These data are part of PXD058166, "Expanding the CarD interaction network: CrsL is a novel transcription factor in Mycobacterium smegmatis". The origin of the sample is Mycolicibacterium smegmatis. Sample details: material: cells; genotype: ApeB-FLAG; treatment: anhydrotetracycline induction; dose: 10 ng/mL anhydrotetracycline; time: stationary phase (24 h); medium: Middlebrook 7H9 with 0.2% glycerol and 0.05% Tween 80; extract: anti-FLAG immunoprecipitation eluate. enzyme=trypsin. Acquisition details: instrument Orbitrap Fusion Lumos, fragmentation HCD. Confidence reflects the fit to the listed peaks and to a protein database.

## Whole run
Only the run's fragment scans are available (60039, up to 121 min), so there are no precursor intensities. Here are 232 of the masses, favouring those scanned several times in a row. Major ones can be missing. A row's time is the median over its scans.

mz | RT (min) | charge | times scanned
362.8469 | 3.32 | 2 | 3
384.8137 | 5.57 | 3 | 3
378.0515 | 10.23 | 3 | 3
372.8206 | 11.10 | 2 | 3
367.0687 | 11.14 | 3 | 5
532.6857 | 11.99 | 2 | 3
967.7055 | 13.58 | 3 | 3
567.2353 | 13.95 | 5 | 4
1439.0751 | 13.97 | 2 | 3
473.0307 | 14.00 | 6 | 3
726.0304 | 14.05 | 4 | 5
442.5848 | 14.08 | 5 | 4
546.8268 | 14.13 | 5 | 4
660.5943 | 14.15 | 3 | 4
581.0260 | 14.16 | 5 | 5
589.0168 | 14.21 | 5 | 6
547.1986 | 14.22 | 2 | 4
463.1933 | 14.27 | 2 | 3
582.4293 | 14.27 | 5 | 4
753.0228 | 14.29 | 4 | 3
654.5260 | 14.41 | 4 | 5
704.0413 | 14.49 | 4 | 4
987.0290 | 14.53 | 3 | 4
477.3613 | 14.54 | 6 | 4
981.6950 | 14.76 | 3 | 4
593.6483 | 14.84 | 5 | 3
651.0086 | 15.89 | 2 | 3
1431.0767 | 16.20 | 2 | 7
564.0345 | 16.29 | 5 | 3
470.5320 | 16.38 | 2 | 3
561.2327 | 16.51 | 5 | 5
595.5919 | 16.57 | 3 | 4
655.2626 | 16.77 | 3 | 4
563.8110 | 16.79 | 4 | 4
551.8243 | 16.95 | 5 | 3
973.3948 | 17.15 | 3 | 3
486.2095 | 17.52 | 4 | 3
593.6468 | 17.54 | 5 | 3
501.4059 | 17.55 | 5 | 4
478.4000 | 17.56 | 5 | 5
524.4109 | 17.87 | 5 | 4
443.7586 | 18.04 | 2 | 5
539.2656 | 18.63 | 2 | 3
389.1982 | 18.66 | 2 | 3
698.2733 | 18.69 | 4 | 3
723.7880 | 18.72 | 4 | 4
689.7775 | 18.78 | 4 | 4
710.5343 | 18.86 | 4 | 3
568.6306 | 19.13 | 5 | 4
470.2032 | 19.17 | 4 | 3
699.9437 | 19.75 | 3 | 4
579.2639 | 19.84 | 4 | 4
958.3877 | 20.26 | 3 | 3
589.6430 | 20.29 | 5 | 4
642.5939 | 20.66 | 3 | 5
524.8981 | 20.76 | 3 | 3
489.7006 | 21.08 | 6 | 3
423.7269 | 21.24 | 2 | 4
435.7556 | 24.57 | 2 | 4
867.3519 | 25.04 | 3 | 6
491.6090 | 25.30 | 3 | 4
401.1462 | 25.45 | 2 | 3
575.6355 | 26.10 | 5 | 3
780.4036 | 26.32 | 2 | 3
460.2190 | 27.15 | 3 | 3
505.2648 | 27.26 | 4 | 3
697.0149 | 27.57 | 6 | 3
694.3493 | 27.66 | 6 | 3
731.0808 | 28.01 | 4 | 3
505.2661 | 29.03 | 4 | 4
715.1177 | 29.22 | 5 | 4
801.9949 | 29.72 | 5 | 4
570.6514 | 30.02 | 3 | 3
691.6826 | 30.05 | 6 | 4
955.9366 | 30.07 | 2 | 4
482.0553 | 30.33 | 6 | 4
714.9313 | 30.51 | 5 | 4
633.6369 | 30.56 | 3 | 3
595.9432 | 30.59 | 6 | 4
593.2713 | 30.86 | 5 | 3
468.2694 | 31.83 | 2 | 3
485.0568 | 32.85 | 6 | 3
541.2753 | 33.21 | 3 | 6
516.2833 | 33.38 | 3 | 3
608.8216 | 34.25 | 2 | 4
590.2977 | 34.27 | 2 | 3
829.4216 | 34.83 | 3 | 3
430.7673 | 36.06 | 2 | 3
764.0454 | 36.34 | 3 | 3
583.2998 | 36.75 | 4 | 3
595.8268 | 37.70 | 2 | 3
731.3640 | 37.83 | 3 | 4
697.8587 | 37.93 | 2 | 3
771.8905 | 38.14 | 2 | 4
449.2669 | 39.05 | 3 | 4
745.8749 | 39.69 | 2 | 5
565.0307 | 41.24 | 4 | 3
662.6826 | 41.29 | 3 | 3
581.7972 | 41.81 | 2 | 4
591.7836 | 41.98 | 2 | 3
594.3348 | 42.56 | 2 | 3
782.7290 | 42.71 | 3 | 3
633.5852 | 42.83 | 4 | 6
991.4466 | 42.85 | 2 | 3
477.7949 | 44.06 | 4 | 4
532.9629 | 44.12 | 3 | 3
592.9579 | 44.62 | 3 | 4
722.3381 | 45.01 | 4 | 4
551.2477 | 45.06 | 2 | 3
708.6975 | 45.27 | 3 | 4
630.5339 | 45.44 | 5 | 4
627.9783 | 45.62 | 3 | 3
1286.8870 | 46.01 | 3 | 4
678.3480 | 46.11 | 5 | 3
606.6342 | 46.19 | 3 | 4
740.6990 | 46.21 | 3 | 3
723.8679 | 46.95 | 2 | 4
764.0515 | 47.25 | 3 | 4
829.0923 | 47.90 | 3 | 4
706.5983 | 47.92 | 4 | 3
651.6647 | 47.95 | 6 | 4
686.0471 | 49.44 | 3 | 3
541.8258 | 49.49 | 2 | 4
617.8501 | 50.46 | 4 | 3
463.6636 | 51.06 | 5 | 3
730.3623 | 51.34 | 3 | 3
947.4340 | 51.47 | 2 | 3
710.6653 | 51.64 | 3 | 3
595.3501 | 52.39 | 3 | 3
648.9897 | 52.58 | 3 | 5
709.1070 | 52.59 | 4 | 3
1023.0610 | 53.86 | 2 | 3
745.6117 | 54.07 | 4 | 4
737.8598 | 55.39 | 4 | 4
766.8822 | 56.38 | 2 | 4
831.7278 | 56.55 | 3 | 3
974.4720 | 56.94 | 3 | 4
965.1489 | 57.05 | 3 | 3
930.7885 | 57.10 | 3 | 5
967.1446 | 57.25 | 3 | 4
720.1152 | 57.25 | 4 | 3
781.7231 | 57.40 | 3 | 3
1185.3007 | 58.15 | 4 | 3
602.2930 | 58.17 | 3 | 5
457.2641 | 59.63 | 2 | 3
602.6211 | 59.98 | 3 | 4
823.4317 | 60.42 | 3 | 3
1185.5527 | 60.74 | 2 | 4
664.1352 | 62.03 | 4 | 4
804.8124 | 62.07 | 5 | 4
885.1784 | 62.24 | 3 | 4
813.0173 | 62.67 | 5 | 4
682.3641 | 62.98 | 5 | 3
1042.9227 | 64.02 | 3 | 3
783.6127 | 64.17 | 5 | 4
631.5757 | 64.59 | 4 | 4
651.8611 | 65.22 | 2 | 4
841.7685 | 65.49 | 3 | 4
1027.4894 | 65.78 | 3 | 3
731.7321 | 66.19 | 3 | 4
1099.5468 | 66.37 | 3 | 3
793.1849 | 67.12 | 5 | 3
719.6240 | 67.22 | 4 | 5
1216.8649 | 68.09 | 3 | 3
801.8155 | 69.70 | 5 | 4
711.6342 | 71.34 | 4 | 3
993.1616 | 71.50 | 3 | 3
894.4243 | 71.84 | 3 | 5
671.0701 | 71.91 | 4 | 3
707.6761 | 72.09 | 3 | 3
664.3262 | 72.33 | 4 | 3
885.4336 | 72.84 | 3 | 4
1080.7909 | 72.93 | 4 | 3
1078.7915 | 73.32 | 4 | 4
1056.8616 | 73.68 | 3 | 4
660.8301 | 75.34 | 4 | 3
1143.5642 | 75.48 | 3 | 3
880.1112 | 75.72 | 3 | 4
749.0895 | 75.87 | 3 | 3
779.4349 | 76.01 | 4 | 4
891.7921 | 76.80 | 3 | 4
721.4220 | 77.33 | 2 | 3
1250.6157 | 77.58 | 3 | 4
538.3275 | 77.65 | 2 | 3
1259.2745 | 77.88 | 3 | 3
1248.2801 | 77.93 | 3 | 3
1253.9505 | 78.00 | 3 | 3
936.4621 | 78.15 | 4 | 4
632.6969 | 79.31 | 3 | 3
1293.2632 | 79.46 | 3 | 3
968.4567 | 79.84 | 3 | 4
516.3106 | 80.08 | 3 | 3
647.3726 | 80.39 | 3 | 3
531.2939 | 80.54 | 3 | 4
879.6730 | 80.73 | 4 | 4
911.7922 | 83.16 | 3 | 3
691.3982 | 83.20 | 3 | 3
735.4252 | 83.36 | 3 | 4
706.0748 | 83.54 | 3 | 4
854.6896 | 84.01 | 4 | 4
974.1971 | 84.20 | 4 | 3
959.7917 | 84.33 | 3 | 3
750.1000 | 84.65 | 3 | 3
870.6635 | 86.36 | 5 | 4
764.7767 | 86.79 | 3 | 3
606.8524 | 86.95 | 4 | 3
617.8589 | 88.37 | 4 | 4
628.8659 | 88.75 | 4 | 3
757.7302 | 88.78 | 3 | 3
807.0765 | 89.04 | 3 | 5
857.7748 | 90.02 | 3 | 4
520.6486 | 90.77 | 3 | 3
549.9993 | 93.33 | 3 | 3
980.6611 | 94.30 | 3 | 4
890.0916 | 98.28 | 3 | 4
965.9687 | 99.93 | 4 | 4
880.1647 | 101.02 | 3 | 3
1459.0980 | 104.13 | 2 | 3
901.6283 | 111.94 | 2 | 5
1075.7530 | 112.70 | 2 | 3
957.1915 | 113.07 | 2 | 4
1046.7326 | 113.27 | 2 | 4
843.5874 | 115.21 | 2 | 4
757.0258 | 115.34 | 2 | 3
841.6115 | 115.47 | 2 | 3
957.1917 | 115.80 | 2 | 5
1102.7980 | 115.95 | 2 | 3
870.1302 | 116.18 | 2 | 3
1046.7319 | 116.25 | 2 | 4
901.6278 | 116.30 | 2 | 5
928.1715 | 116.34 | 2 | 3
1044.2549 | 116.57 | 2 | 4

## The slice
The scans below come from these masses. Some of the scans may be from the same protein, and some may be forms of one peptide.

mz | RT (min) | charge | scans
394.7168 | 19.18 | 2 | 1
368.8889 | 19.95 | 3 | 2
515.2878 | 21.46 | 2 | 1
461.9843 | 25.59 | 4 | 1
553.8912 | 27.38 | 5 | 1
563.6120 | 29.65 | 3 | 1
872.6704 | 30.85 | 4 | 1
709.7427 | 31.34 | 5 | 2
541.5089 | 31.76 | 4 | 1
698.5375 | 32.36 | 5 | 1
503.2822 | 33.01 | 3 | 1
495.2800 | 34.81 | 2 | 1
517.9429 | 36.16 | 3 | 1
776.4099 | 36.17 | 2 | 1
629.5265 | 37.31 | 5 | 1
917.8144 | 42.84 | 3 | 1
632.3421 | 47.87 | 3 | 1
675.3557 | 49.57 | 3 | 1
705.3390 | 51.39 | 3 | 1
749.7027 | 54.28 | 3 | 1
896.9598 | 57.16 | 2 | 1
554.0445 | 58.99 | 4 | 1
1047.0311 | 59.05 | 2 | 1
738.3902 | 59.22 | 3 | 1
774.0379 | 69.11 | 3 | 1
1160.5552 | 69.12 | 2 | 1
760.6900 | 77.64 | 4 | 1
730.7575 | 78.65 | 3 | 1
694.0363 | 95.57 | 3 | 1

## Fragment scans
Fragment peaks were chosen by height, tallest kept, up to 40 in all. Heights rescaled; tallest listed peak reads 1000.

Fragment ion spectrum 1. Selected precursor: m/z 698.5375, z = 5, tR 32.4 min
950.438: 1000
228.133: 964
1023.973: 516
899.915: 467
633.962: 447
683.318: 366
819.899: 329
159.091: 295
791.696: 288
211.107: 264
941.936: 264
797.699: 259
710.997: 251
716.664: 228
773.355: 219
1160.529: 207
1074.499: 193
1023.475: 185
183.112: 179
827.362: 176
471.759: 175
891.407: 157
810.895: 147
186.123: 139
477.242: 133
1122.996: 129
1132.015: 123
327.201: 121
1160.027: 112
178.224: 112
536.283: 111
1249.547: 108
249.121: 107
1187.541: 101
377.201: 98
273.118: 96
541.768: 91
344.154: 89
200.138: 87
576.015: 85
ID: LNVQKSNWEAGNTFTC[Carbamidomethyl]SVLHEGLHN[Deamidated]HHTEK
Chance of being right: 50%
Other candidates: n/a
Peaks accounted for: 377.20 (y3); 819.90 (y14^2); 899.92 (y15^2); 950.44 (y16^2); 633.96 (y16^3); 1023.97 (y17^2); 1074.50 (y18^2); 716.66 (y18^3); 1160.03 (y20^2); 228.13 (b2); 327.20 (b3); 249.12 (y4-17^2); 810.90 (y14-18^2); 891.41 (y15-17^2); 1123.00 (y19-17^2); 211.11 (b2-17); 477.24 (b8-17^2); 541.77 (b9-17^2); 200.14 (a2); 273.12 (GNT internal); 344.15 (AGNT internal); 159.09 (immonium W); 1160.53 (y20^2 13C)

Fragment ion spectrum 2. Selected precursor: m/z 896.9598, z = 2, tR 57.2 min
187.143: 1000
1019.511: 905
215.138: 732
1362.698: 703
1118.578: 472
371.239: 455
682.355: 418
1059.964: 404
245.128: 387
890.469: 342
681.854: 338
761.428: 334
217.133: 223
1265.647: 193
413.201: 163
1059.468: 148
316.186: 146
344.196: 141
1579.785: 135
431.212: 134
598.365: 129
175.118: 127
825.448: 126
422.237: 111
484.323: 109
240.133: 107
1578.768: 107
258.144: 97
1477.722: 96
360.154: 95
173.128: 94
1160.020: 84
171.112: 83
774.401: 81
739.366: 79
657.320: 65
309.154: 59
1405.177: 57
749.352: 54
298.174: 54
ID: TLTDPFVEEYNLPVR
Chance of being right: 99%
Other candidates: n/a
From: 3-oxoacyl-[acyl-carrier-protein] synthase 2 (MSMEG_4328, A0R0B5)
Peaks accounted for: 175.12 (y1); 371.24 (y3); 484.32 (y4); 598.37 (y5); 761.43 (y6); 890.47 (y7); 1019.51 (y8); 1118.58 (y9); 1265.65 (y10); 1362.70 (y11); 681.85 (y11^2); 1477.72 (y12); 739.37 (y12^2); 1578.77 (y13); 215.14 (b2); 316.19 (b3); 431.21 (b4); 774.40 (b7); 298.17 (b3-18); 413.20 (b4-18); 657.32 (b6-18); 187.14 (a2); 217.13 (PF-28 internal); 245.13 (PF internal); 344.20 (PFV internal); 360.15 (DPF internal); 682.36 (y11^2 13C)

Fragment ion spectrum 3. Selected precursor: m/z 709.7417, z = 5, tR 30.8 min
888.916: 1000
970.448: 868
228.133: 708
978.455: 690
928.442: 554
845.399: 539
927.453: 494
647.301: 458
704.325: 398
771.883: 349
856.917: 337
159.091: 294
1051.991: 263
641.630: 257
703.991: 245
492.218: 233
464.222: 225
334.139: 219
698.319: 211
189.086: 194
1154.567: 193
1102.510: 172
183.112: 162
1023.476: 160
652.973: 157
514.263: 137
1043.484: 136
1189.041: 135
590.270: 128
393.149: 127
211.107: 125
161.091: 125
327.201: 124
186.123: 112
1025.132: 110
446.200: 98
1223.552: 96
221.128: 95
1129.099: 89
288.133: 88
ID: LNVQKSNWEAGNTFTC[Carbamidomethyl]SVLHEGLHNH[Carbamidomethyl]HTEK
Chance of being right: 10%
Other candidates: LNVQKSNWEAGNTFTC[Carbamidomethyl]SVLHEGLH[Carbamidomethyl]NHHTEK (prob. 10%); LNVQKSNWEAGNTFTC[Carbamidomethyl]SVLH[Carbamidomethyl]EGLHNHHTEK (prob. 10%)
The site of the modification is ambiguous.
Peaks accounted for (best match): 514.26 (y4); 698.32 (y11^2); 978.46 (y16^2); 1051.99 (y17^2); 1102.51 (y18^2); 1223.55 (y21^2); 228.13 (b2); 327.20 (b3); 1043.48 (y17-17^2); 211.11 (b2-17); 159.09 (immonium W)

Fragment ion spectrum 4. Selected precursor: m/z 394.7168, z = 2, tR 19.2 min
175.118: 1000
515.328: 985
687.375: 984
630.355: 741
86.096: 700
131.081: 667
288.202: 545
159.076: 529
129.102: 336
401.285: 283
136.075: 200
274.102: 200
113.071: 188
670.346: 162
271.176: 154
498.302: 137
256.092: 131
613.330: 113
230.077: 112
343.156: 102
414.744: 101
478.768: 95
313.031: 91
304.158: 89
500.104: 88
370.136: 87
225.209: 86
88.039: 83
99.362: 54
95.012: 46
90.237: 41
ID: TGDNLLR
Chance of being right: 99%
Other candidates: n/a
From: Small ribosomal subunit protein uS4 (rpsD, A0QSL7)
Peaks accounted for: 175.12 (y1); 288.20 (y2); 401.29 (y3); 515.33 (y4); 630.36 (y5); 687.38 (y6); 159.08 (b2); 274.10 (b3); 271.18 (y2-17); 498.30 (y4-17); 613.33 (y5-17); 670.35 (y6-17); 256.09 (b3-18); 370.14 (b4-18); 131.08 (a2); 230.08 (DN internal); 86.10 (immonium L/I); 88.04 (immonium D)

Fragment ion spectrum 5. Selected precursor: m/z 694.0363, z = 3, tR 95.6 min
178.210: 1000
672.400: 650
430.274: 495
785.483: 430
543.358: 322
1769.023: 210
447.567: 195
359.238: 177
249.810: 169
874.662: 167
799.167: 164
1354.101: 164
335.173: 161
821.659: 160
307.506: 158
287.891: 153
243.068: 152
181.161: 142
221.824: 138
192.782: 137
ID: SLIQSDIFDEFLELAAIR
Chance of being right: 90%
Other candidates: n/a
From: Probable aldehyde dehydrogenase (MSMEG_1543, A0QSN7)
Peaks accounted for: 359.24 (y3); 430.27 (y4); 543.36 (y5); 672.40 (y6); 785.48 (y7)

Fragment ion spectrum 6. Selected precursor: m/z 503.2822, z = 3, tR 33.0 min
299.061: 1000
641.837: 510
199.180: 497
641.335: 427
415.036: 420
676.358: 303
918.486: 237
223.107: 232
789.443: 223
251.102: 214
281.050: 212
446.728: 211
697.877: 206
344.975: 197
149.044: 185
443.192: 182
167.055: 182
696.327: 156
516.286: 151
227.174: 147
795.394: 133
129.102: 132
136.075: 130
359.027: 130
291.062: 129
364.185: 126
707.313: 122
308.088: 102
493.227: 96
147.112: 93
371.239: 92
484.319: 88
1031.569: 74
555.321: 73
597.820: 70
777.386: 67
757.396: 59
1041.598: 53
ID: ILSYIEIGKSEGAK
Chance of being right: 99%
Other candidates: n/a
From: Probable aldehyde dehydrogenase (MSMEG_1543, A0QSN7)
Peaks accounted for: 147.11 (y1); 676.36 (y7); 789.44 (y8); 918.49 (y9); 1031.57 (y10); 516.29 (y10^2); 597.82 (y11^2); 641.34 (y12^2); 697.88 (y13^2); 227.17 (b2); 129.10 (y1-18); 199.18 (a2); 364.19 (LSY internal); 493.23 (SYIE internal); 136.08 (immonium Y); 641.84 (y12^2 13C)

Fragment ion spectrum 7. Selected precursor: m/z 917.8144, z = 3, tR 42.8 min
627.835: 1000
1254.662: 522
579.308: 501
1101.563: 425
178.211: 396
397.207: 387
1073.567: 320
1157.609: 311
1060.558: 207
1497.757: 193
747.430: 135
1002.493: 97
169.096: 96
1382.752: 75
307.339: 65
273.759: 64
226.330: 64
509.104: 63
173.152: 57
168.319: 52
ID: GYVRPVEGSGVPAIDPPPTDTVSITAR
Chance of being right: 90%
Other candidates: n/a
From: SURF1-like protein (MSMEI_4209, I7GBU5)
Peaks accounted for: 747.43 (y7); 1060.56 (y10); 1157.61 (y11); 579.31 (y11^2); 1254.66 (y12); 627.84 (y12^2); 1002.49 (b10); 1101.56 (b11); 1497.76 (b15); 1073.57 (a11); 169.10 (PA internal); 397.21 (PAID internal)

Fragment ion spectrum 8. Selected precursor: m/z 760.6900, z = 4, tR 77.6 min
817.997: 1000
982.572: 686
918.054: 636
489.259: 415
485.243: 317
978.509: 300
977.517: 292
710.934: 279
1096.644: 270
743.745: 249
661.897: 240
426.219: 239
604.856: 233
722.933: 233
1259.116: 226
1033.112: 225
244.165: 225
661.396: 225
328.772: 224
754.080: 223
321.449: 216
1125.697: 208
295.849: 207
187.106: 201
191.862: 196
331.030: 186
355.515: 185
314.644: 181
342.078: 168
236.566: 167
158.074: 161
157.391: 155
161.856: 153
ID: GALGHSVGAVGAVESILTVLALRDGIIPPTR
Chance of being right: 60%
Other candidates: n/a
From: 3-oxoacyl-[acyl-carrier-protein] synthase 2 (MSMEG_4328, A0R0B5), if the peptide is right
Peaks accounted for: 604.86 (y11^2); 661.40 (y12^2); 710.93 (y13^2); 818.00 (y15^2); 918.05 (y17^2); 982.57 (y18^2); 977.52 (b12); 489.26 (b12^2); 187.11 (SV internal); 661.90 (y12^2 13C)

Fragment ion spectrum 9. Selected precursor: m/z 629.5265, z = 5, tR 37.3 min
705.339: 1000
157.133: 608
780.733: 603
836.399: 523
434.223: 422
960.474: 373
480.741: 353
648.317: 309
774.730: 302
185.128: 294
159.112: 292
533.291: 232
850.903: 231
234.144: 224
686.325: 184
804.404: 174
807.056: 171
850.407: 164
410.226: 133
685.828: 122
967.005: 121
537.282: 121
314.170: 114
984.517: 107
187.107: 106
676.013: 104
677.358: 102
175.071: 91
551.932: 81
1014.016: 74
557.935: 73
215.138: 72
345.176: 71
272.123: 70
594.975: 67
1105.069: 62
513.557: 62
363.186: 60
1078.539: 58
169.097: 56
ID: AIELAGLKPTDIDHVNAHATGTNVGDVAESK
Chance of being right: 90%
Other candidates: n/a
From: 3-oxoacyl-[acyl-carrier-protein] synthase 2 (MSMEG_4328, A0R0B5)
Peaks accounted for: 234.14 (y2); 363.19 (y3); 434.22 (y4); 533.29 (y5); 648.32 (y6); 705.34 (y7); 804.40 (y8); 185.13 (b2); 314.17 (b3); 780.73 (b23^3); 345.18 (y3-18); 1105.07 (b22-17^2); 157.13 (a2); 272.12 (VGD internal)

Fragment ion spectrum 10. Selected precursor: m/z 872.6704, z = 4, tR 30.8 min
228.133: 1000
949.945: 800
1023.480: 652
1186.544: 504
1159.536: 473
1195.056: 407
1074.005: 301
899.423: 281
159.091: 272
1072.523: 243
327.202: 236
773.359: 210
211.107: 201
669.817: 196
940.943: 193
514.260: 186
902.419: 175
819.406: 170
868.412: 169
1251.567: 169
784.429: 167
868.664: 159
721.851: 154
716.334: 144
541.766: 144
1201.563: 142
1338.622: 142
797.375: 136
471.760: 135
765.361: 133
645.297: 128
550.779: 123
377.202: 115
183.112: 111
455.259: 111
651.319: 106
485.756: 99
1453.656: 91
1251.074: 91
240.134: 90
ID: LNVQKSNWEAGNTFTC[Carbamidomethyl]SVLHEGLHNHHTEK
Chance of being right: 99%
Other candidates: n/a
Peaks accounted for: 377.20 (y3); 514.26 (y4); 651.32 (y5); 765.36 (y6); 902.42 (y7); 1072.52 (y9); 1201.56 (y10); 1338.62 (y11); 669.82 (y11^2); 819.41 (y14^2); 899.42 (y15^2); 949.95 (y16^2); 1023.48 (y17^2); 1074.01 (y18^2); 716.33 (y18^3); 1159.54 (y20^2); 773.36 (y20^3); 1195.06 (y21^2); 228.13 (b2); 327.20 (b3); 455.26 (b4); 784.43 (b7); 485.76 (b8^2); 721.85 (b13^2); 940.94 (y16-18^2); 1186.54 (y21-17^2); 211.11 (b2-17); 541.77 (b9-17^2); 868.41 (p-17^4); 159.09 (immonium W); 868.66 (p-17^4 13C)

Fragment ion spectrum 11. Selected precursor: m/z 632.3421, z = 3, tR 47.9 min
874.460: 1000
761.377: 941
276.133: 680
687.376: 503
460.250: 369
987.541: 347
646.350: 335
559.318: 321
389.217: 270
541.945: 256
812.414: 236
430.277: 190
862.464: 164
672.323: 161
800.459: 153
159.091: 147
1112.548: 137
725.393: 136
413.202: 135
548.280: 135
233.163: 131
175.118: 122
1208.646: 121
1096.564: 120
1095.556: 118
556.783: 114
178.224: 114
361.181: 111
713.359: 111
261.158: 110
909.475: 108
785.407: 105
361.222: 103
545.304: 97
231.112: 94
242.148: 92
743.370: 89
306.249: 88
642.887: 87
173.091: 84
ID: TAGERPIPSWLQVVGER
Chance of being right: 99%
Other candidates: n/a
From: Small ribosomal subunit protein uS4 (rpsD, A0QSL7)
Peaks accounted for: 175.12 (y1); 361.18 (y3); 460.25 (y4); 559.32 (y5); 687.38 (y6); 800.46 (y7); 173.09 (b2); 725.39 (b7); 909.48 (b9); 1095.56 (b10); 548.28 (b10^2); 1208.65 (b11); 159.09 (immonium W); 1096.56 (b10 13C)

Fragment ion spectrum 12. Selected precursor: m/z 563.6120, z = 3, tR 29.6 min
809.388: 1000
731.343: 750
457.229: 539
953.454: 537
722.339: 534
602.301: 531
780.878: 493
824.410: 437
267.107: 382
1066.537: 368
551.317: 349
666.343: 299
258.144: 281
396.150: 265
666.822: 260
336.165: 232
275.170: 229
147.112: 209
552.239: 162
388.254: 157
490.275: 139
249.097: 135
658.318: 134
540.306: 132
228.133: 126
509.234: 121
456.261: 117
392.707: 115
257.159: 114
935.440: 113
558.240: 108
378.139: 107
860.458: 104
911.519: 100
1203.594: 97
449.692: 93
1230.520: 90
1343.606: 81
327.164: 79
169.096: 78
ID: AGVEEHLESADYLQK
Chance of being right: 90%
Other candidates: n/a
From: Ethanolamine permease (MSMEI_1514, I7FYE4)
Peaks accounted for: 147.11 (y1); 275.17 (y2); 388.25 (y3); 551.32 (y4); 666.34 (y5); 824.41 (y7); 953.45 (y8); 1066.54 (y9); 1203.59 (y10); 602.30 (y10^2); 666.82 (y11^2); 731.34 (y12^2); 780.88 (y13^2); 809.39 (y14^2); 228.13 (b3); 257.16 (y2-18); 258.14 (y2-17); 935.44 (y8-18); 722.34 (y12-18^2); 249.10 (EH-18 internal); 267.11 (EH internal); 378.14 (EEH-18 internal); 396.15 (EEH internal); 509.23 (EEHL internal)

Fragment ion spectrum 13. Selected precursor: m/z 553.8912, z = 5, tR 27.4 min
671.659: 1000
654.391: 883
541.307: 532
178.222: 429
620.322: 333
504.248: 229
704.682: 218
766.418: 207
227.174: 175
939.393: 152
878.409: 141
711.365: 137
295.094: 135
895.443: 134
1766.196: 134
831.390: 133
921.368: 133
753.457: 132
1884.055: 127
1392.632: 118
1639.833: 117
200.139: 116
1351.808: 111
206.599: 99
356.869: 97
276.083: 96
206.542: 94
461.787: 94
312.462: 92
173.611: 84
ID: RLGVDLVGGDQSFEKRPYPPGQHGR
Chance of being right: 60%
Other candidates: n/a
From: Small ribosomal subunit protein uS4 (rpsD, A0QSL7), if the peptide is right
Peaks accounted for: 711.37 (y12^2); 671.66 (y18^3); 704.68 (y19^3); 541.31 (b5); 654.39 (b6); 753.46 (b7)

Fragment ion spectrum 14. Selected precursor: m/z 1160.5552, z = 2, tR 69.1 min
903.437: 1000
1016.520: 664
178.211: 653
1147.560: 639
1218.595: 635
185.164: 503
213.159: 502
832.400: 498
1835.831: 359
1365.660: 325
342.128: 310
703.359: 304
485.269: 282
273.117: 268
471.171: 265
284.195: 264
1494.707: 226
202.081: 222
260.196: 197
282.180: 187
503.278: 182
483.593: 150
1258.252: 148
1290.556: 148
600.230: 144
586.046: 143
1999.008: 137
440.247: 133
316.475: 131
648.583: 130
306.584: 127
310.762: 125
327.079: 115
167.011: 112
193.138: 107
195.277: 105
ID: LVANSPDEEFAMLAEAENELK
Chance of being right: 99%
Other candidates: n/a
From: Ethanolamine permease (MSMEI_1514, I7FYE4)
Peaks accounted for: 260.20 (y2); 503.28 (y4); 703.36 (y6); 832.40 (y7); 903.44 (y8); 1016.52 (y9); 1147.56 (y10); 1218.60 (y11); 1365.66 (y12); 1494.71 (y13); 1835.83 (y16); 213.16 (b2); 284.20 (b3); 485.27 (b5); 185.16 (a2); 202.08 (NS internal); 273.12 (ANS internal); 342.13 (PDE internal); 471.17 (PDEE internal)

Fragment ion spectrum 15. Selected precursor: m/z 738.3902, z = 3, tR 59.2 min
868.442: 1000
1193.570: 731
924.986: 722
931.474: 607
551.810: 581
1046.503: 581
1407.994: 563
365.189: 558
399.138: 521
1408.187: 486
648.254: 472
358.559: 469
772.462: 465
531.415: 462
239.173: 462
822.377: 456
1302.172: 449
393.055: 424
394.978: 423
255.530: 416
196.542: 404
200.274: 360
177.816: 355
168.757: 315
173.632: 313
ID: IGGHLLEEFDSELTRVELR
Chance of being right: 60%
Other candidates: n/a
From: 3-oxoacyl-[acyl-carrier-protein] synthase 2 (MSMEG_4328, A0R0B5), if the peptide is right
Peaks accounted for: 551.81 (y9^2); 868.44 (y14^2); 924.99 (y15^2); 365.19 (b4)

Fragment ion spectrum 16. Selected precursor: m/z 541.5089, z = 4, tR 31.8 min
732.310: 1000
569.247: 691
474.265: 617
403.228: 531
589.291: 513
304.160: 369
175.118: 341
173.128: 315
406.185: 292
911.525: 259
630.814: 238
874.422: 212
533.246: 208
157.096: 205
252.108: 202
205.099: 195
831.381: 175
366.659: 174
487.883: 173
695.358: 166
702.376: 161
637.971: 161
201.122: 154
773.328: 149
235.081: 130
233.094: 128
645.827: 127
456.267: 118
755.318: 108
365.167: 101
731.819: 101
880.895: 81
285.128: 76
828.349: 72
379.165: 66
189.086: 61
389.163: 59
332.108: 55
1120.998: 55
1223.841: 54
ID: NHDKDFEQFKGDLDAVER
Chance of being right: 99%
Other candidates: n/a
From: Transmembrane protein (MSMEG2732, A4ZHS5)
Peaks accounted for: 175.12 (y1); 304.16 (y2); 403.23 (y3); 474.27 (y4); 589.29 (y5); 702.38 (y6); 874.42 (y8); 637.97 (y16^3); 252.11 (b2); 379.17 (b6^2); 487.88 (b12^3); 880.90 (b15^2); 630.81 (y11-17^2); 235.08 (b2-17)
Likely co-fragmented peptide: SLTSEDSAVYYC[Carbamidomethyl]AR/3 at m/z 541.24, with 201.12 (b2); 406.19 (y3); 569.25 (y4); 732.31 (y5); 831.38 (y6)

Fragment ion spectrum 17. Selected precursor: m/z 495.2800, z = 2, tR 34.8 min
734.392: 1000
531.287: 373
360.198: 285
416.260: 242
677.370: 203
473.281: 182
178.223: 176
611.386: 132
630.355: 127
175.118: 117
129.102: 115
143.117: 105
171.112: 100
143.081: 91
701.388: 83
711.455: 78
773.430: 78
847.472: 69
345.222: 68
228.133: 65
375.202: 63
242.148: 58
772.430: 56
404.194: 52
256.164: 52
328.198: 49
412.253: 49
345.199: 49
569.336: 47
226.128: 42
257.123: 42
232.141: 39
ID: AAIGGFIGAGR
Chance of being right: 99%
Other candidates: n/a
From: Tetratricopeptide repeat protein, putative (MSMEG_1855, A0QTI3)
Peaks accounted for: 175.12 (y1); 232.14 (y2); 360.20 (y4); 473.28 (y5); 677.37 (y7); 734.39 (y8); 847.47 (y9); 143.08 (b2); 256.16 (b3); 630.36 (b7); 143.12 (IG-28 internal); 171.11 (IG internal); 228.13 (IGG internal); 242.15 (AIG internal); 375.20 (IGGF internal)

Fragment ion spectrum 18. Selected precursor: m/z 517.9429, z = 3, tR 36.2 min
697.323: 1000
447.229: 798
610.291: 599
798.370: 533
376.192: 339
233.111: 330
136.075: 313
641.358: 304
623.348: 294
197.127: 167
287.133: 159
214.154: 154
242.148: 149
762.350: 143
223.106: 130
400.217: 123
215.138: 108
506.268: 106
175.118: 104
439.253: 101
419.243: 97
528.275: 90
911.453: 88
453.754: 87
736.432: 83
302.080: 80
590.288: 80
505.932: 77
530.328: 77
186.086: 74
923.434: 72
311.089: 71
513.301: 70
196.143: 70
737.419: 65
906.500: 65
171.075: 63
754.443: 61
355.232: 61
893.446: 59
ID: QIITGQLTSYASNR
Chance of being right: 99%
Other candidates: n/a
From: Binding-protein-dependent transport systems inner membrane component (MSMEI_0625, I7G245)
Peaks accounted for: 175.12 (y1); 376.19 (y3); 447.23 (y4); 610.29 (y5); 697.32 (y6); 798.37 (y7); 911.45 (y8); 242.15 (b2); 355.23 (b3); 513.30 (b5); 641.36 (b6); 754.44 (b7); 893.45 (y8-18); 590.29 (y11-18^2); 439.25 (b4-17); 623.35 (b6-18); 736.43 (b7-18); 737.42 (b7-17); 214.15 (a2); 186.09 (GQ internal); 197.13 (IT-18 internal); 215.14 (IT internal); 287.13 (TGQ internal); 400.22 (ITGQ internal); 136.08 (immonium Y)

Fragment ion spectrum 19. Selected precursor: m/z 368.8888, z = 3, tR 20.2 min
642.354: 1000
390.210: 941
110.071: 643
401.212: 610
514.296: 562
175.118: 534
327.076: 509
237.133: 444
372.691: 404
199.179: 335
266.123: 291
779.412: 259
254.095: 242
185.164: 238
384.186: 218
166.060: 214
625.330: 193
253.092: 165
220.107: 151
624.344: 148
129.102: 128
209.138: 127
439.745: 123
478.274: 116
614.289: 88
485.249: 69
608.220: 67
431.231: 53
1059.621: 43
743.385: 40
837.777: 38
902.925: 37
ID: ILVHQLPER
Chance of being right: 99%
Other candidates: n/a
From: Small ribosomal subunit protein uS4 (rpsD, A0QSL7)
Peaks accounted for: 175.12 (y1); 401.21 (y3); 514.30 (y4); 642.35 (y5); 779.41 (y6); 390.21 (y6^2); 439.75 (y7^2); 384.19 (y3-17); 624.34 (y5-18); 625.33 (y5-17); 431.23 (y7-17^2); 199.18 (a2); 209.14 (VH-28 internal); 237.13 (VH internal); 266.12 (HQ internal); 478.27 (LVHQ internal); 110.07 (immonium H)

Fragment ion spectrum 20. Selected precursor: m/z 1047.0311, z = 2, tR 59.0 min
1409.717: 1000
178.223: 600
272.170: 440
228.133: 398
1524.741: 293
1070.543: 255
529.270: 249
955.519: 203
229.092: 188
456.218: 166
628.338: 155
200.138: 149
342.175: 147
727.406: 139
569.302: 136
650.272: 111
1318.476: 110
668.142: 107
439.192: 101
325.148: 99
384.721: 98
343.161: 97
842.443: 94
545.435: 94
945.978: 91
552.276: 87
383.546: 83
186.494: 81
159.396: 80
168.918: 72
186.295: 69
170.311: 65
ID: NLNNLDPEIDLDVVAGEPR
Chance of being right: 99%
Other candidates: n/a
From: 3-oxoacyl-[acyl-carrier-protein] synthase 2 (MSMEG_4328, A0R0B5)
Peaks accounted for: 272.17 (y2); 529.27 (y5); 628.34 (y6); 727.41 (y7); 955.52 (y9); 1070.54 (y10); 1409.72 (y13); 1524.74 (y14); 228.13 (b2); 342.18 (b3); 456.22 (b4); 569.30 (b5); 325.15 (b3-17); 439.19 (b4-17); 552.28 (b5-17); 200.14 (a2); 229.09 (NN internal); 343.16 (NLD internal)

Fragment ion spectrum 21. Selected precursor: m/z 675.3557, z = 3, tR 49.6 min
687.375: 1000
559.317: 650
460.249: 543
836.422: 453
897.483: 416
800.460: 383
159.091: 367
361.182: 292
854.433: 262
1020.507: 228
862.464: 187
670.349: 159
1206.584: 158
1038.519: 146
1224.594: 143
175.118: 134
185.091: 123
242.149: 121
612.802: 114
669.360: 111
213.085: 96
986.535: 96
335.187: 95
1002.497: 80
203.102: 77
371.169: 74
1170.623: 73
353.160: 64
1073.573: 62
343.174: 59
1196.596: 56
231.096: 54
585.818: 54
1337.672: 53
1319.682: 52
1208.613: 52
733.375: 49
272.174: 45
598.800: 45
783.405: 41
Relative to scan 11, the neutral mass is about 129.04 Da heavier. Shared peaks include that scan's y1, y3, y4, y5, y6 and y7. Moved by the same mass, divided by the ion's charge: scan 11's b7 to 854.43 (b8 here), b9 to 1038.52 (b10 here), b10 to 1224.59 (b11 here), b10^2 to 612.80 (b11^2 here), b11 to 1337.67 (b12 here).
ID: ETAGERPIPSWLQVVGER
Chance of being right: 99%
Other candidates: n/a
From: Small ribosomal subunit protein uS4 (rpsD, A0QSL7)
Peaks accounted for: 175.12 (y1); 361.18 (y3); 460.25 (y4); 559.32 (y5); 687.38 (y6); 800.46 (y7); 986.54 (y8); 1073.57 (y9); 1170.62 (y10); 585.82 (y10^2); 897.48 (y16^2); 231.10 (b2); 854.43 (b8); 1038.52 (b10); 1224.59 (b11); 612.80 (b11^2); 1337.67 (b12); 733.38 (b13^2); 343.17 (y3-18); 670.35 (y6-17); 335.19 (y6-18^2); 213.09 (b2-18); 836.42 (b8-18); 1020.51 (b10-18); 1206.58 (b11-18); 203.10 (a2); 1196.60 (a11); 185.09 (PS internal); 242.15 (LQ internal); 353.16 (PSW-18 internal); 371.17 (PSW internal); 159.09 (immonium W)

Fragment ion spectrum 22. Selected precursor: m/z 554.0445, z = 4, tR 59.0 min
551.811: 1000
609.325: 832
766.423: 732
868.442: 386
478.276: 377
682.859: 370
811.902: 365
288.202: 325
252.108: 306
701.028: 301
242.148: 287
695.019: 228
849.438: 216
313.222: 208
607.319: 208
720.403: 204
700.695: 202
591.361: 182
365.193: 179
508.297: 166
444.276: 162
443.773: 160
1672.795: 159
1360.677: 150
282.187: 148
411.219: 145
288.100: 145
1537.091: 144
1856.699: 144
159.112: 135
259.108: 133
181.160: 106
ID: IGGHLLEEFDSELTRVELR
Chance of being right: 99%
Other candidates: n/a
From: 3-oxoacyl-[acyl-carrier-protein] synthase 2 (MSMEG_4328, A0R0B5)
Peaks accounted for: 288.20 (y2); 443.77 (y7^2); 508.30 (y8^2); 551.81 (y9^2); 609.33 (y10^2); 682.86 (y11^2); 811.90 (y13^2); 868.44 (y14^2); 700.70 (y18^3); 365.19 (b4); 478.28 (b5); 591.36 (b6); 720.40 (b7); 849.44 (b8); 252.11 (GGH internal); 444.28 (y7^2 13C); 701.03 (y18^3 13C)

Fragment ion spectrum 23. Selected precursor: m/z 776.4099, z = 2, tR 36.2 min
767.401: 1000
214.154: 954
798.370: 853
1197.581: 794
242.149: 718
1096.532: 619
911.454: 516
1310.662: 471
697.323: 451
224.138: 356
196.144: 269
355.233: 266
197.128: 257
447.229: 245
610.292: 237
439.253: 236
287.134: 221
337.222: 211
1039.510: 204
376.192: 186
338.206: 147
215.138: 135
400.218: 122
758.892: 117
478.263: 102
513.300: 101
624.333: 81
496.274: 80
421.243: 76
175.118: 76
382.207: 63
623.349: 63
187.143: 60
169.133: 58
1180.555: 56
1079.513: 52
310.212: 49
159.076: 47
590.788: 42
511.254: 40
Same neutral mass as scan 18, at another charge and at about the same time. The peaks in common include that scan's b5, y1, y3, y4, y5, y6, y7 and y8.
ID: QIITGQLTSYASNR
Chance of being right: 99%
Other candidates: n/a
From: Binding-protein-dependent transport systems inner membrane component (MSMEI_0625, I7G245)
Peaks accounted for: 175.12 (y1); 376.19 (y3); 447.23 (y4); 610.29 (y5); 697.32 (y6); 798.37 (y7); 911.45 (y8); 1039.51 (y9); 1096.53 (y10); 1197.58 (y11); 1310.66 (y12); 242.15 (b2); 355.23 (b3); 513.30 (b5); 511.25 (y9-18^2); 1079.51 (y10-17); 1180.56 (y11-17); 224.14 (b2-18); 337.22 (b3-18); 338.21 (b3-17); 439.25 (b4-17); 496.27 (b5-17); 623.35 (b6-18); 624.33 (b6-17); 214.15 (a2); 767.40 (p-18^2); 159.08 (TG internal); 187.14 (IT-28 internal); 197.13 (IT-18 internal); 215.14 (IT internal); 287.13 (TGQ internal); 400.22 (ITGQ internal)

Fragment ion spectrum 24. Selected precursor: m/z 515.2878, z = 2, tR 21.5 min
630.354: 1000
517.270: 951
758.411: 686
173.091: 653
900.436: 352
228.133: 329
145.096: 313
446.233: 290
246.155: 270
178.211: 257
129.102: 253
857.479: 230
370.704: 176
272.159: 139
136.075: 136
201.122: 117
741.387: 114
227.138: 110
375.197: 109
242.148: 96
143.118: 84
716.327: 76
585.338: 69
ID: TAVQLAAEAR
Chance of being right: 99%
Other candidates: n/a
From: Transmembrane protein (MSMEG2732, A4ZHS5)
Peaks accounted for: 246.16 (y2); 375.20 (y3); 446.23 (y4); 517.27 (y5); 630.35 (y6); 758.41 (y7); 857.48 (y8); 173.09 (b2); 272.16 (b3); 741.39 (y7-17); 370.70 (y7-18^2); 145.10 (a2); 228.13 (VQ internal); 242.15 (QL internal)

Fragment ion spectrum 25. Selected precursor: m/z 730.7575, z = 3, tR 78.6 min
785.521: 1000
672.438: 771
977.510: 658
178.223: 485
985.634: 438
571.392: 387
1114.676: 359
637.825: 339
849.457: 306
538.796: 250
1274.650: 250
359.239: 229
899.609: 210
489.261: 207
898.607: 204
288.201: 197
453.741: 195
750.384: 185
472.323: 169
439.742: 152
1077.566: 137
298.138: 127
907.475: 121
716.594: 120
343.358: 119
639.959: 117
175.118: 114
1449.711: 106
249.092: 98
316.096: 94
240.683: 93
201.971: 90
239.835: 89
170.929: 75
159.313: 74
ID: GALGHSVGAVGAVESILTVLALR
Chance of being right: 99%
Other candidates: n/a
From: 3-oxoacyl-[acyl-carrier-protein] synthase 2 (MSMEG_4328, A0R0B5)
Peaks accounted for: 175.12 (y1); 288.20 (y2); 359.24 (y3); 472.32 (y4); 571.39 (y5); 672.44 (y6); 785.52 (y7); 898.61 (y8); 985.63 (y9); 1114.68 (y10); 750.38 (b9); 849.46 (b10); 453.74 (b11^2); 977.51 (b12); 489.26 (b12^2); 538.80 (b13^2); 1274.65 (b15-18); 637.83 (b15-18^2); 899.61 (y8 13C)

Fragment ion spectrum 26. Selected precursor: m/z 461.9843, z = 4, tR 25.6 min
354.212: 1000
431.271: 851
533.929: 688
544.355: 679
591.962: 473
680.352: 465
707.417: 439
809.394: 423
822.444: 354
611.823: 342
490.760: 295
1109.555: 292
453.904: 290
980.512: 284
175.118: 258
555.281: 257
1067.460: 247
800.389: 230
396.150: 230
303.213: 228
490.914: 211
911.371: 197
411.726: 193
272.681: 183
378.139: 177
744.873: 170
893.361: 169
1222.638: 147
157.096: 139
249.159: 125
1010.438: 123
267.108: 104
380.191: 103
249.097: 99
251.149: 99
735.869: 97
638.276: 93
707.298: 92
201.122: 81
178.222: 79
Compared with scan 12, this peptide measures about 156.09 Da heavier. Shifted by that mass: scan 12's y1 to 303.21 (y2 here), y2 to 431.27 (y3 here), y3 to 544.36 (y4 here), y4 to 707.42 (y5 here), y5 to 822.44 (y6 here).
ID: AGVEEHLESADYLQKR
Chance of being right: 99%
Other candidates: n/a
From: Ethanolamine permease (MSMEI_1514, I7FYE4)
Peaks accounted for: 175.12 (y1); 303.21 (y2); 431.27 (y3); 544.36 (y4); 272.68 (y4^2); 707.42 (y5); 354.21 (y5^2); 822.44 (y6); 411.73 (y6^2); 980.51 (y8); 490.76 (y8^2); 1109.56 (y9); 555.28 (y9^2); 1222.64 (y10); 611.82 (y10^2); 680.35 (y11^2); 453.90 (y11^3); 744.87 (y12^2); 809.39 (y13^2); 591.96 (y15^3); 735.87 (y12-18^2); 800.39 (y13-18^2); 157.10 (GV internal); 249.10 (EH-18 internal); 251.15 (HL internal); 267.11 (EH internal); 378.14 (EEH-18 internal); 380.19 (EHL internal); 396.15 (EEH internal)

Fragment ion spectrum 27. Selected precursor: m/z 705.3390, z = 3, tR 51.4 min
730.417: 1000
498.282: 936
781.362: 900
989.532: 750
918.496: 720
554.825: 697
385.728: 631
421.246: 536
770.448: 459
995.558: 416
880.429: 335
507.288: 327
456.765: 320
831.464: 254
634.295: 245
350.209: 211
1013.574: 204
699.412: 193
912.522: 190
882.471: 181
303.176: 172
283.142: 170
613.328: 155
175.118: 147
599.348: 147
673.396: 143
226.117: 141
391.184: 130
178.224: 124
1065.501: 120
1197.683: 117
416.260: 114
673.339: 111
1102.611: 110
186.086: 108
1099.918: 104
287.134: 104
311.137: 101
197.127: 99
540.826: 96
ID: YFENPTPVTGQVFC[Carbamidomethyl]EVAR
Chance of being right: 90%
Other candidates: n/a
From: Probable aldehyde dehydrogenase (MSMEG_1543, A0QSN7)
Peaks accounted for: 175.12 (y1); 634.30 (y5); 781.36 (y6); 391.18 (y6^2); 880.43 (y7); 1065.50 (y9); 311.14 (b2); 283.14 (a2)
Likely co-fragmented peptide: RSTVALAAAATLASTGSAVIGAR/3 at m/z 705.73, with 303.18 (y3); 416.26 (y4); 673.40 (y7); 699.41 (b7); 730.42 (y8); 770.45 (b8); 831.46 (y9); 912.52 (b10); 918.50 (y10); 989.53 (y11); 1013.57 (b11); 1102.61 (y12); 1197.68 (b13)

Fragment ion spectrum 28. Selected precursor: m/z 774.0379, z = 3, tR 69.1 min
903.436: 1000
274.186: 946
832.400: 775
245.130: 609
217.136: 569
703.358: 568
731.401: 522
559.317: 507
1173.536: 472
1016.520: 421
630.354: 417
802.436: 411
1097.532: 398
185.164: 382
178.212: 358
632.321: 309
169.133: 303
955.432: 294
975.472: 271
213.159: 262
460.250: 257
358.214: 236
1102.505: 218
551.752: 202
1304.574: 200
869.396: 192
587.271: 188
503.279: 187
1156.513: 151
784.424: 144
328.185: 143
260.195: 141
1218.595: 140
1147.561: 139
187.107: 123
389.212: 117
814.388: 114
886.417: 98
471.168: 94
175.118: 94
Same neutral mass as scan 14, in a different charge state and at about the same time. Recurring here: scan 14's y2, y4, y6, y7, y8, y9, y10 and y11.
ID: LVANSPDEEFAMLAEAENELK
Chance of being right: 99%
Other candidates: n/a
From: Ethanolamine permease (MSMEI_1514, I7FYE4)
Peaks accounted for: 260.20 (y2); 503.28 (y4); 632.32 (y5); 703.36 (y6); 832.40 (y7); 903.44 (y8); 1016.52 (y9); 1147.56 (y10); 1218.60 (y11); 213.16 (b2); 955.43 (b9); 1102.51 (b10); 1173.54 (b11); 1304.57 (b12); 814.39 (y7-18); 886.42 (y8-17); 1156.51 (b11-17); 185.16 (a2); 471.17 (PDEE internal)
Likely co-fragmented peptide: LMLVDVDADALKAHADTLGEDVATAVADVR/4 at m/z 774.40, with 175.12 (y1); 245.13 (b2); 274.19 (y2); 358.21 (b3); 389.21 (y3); 460.25 (y4); 559.32 (y5); 630.35 (y6); 731.40 (y7); 802.44 (y8)

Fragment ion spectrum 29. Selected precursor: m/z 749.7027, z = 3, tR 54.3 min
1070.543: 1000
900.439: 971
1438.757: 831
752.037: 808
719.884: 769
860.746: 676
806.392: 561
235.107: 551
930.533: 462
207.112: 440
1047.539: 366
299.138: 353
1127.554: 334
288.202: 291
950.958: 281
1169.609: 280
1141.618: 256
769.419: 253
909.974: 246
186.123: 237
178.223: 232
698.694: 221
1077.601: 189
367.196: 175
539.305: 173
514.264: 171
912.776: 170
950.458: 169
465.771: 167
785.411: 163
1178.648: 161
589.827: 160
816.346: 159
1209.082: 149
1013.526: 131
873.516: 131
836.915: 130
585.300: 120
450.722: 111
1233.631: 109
ID: YAINNSFGFGGHNVALAFGKY
Chance of being right: 90%
Other candidates: n/a
From: 3-oxoacyl-[acyl-carrier-protein] synthase 2 (MSMEG_4328, A0R0B5)
Peaks accounted for: 367.20 (y3); 514.26 (y4); 585.30 (y5); 769.42 (y7); 1233.63 (y12); 950.46 (y18^2); 235.11 (b2); 207.11 (a2); 950.96 (y18^2 13C)

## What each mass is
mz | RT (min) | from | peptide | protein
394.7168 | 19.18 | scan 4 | TGDNLLR | rpsD
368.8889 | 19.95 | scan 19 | ILVHQLPER | rpsD
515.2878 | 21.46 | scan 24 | TAVQLAAEAR | Transmembrane protein (A4ZHS5)
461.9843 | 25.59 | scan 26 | AGVEEHLESADYLQKR | Ethanolamine permease (I7FYE4)
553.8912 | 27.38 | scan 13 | RLGVDLVGGDQSFEKRPYPPGQHGR (uncertain) | rpsD, if the peptide is right
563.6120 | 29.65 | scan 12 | AGVEEHLESADYLQK | Ethanolamine permease (I7FYE4)
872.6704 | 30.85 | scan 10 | LNVQKSNWEAGNTFTC[Carbamidomethyl]SVLHEGLHNHHTEK | -
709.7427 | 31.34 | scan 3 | LNVQKSNWEAGNTFTC[Carbamidomethyl]SVLHEGLHNH[Carbamidomethyl]HTEK (only a guess) | -
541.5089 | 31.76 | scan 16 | NHDKDFEQFKGDLDAVER | Transmembrane protein (A4ZHS5)
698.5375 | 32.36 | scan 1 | LNVQKSNWEAGNTFTC[Carbamidomethyl]SVLHEGLHN[Deamidated]HHTEK (uncertain) | -
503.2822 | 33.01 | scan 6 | ILSYIEIGKSEGAK | Probable aldehyde dehydrogenase (A0QSN7)
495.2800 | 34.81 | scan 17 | AAIGGFIGAGR | Tetratricopeptide repeat protein, putative (A0QTI3)
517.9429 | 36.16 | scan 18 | QIITGQLTSYASNR | Binding-protein-dependent transport systems inner membrane component (I7G245)
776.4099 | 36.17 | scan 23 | QIITGQLTSYASNR | Binding-protein-dependent transport systems inner membrane component (I7G245)
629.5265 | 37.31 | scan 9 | AIELAGLKPTDIDHVNAHATGTNVGDVAESK | 3-oxoacyl-[acyl-carrier-protein] synthase 2 (A0R0B5)
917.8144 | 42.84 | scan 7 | GYVRPVEGSGVPAIDPPPTDTVSITAR | SURF1-like protein (I7GBU5)
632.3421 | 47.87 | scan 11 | TAGERPIPSWLQVVGER | rpsD
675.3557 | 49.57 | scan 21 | ETAGERPIPSWLQVVGER | rpsD
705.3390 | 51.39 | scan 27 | YFENPTPVTGQVFC[Carbamidomethyl]EVAR | Probable aldehyde dehydrogenase (A0QSN7)
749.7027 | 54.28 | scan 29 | YAINNSFGFGGHNVALAFGKY | 3-oxoacyl-[acyl-carrier-protein] synthase 2 (A0R0B5)
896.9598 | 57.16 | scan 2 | TLTDPFVEEYNLPVR | 3-oxoacyl-[acyl-carrier-protein] synthase 2 (A0R0B5)
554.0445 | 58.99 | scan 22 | IGGHLLEEFDSELTRVELR | 3-oxoacyl-[acyl-carrier-protein] synthase 2 (A0R0B5)
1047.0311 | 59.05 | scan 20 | NLNNLDPEIDLDVVAGEPR | 3-oxoacyl-[acyl-carrier-protein] synthase 2 (A0R0B5)
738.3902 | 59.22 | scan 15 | IGGHLLEEFDSELTRVELR (uncertain) | 3-oxoacyl-[acyl-carrier-protein] synthase 2 (A0R0B5), if the peptide is right
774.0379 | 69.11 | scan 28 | LVANSPDEEFAMLAEAENELK | Ethanolamine permease (I7FYE4)
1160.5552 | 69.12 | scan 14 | LVANSPDEEFAMLAEAENELK | Ethanolamine permease (I7FYE4)
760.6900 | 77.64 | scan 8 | GALGHSVGAVGAVESILTVLALRDGIIPPTR (uncertain) | 3-oxoacyl-[acyl-carrier-protein] synthase 2 (A0R0B5), if the peptide is right
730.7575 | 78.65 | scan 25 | GALGHSVGAVGAVESILTVLALR | 3-oxoacyl-[acyl-carrier-protein] synthase 2 (A0R0B5)
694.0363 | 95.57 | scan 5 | SLIQSDIFDEFLELAAIR | Probable aldehyde dehydrogenase (A0QSN7)

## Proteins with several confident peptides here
- Scans 2, 9, 20, 22, 25 and 29: 6 peptides of 3-oxoacyl-[acyl-carrier-protein] synthase 2 (MSMEG_4328, A0R0B5). These scans cover residues 44-77, 294-324, 342-364, 373-391 and 397-417 of its 417 residues. Scans 8 and 15 may belong here too.
- Scans 4, 11, 19 and 21: 4 peptides of Small ribosomal subunit protein uS4 (rpsD, A0QSL7). These scans cover residues 81-87, 155-172 and 175-183 of its 201 residues. Scan 13 may belong here too.
- Scans 5, 6 and 27: 3 peptides of Probable aldehyde dehydrogenase (MSMEG_1543, A0QSN7). These scans cover residues 43-60, 315-332 and 360-373 of its 514 residues.
- Scans 12, 14, 26 and 28: 3 peptides of Ethanolamine permease (MSMEI_1514, I7FYE4). These scans cover residues 50-65 and 498-518 of its 518 residues.
- Scans 16 and 24: 2 peptides of Transmembrane protein (MSMEG2732, A4ZHS5). These scans cover residues 8-25 and 163-172 of its 211 residues.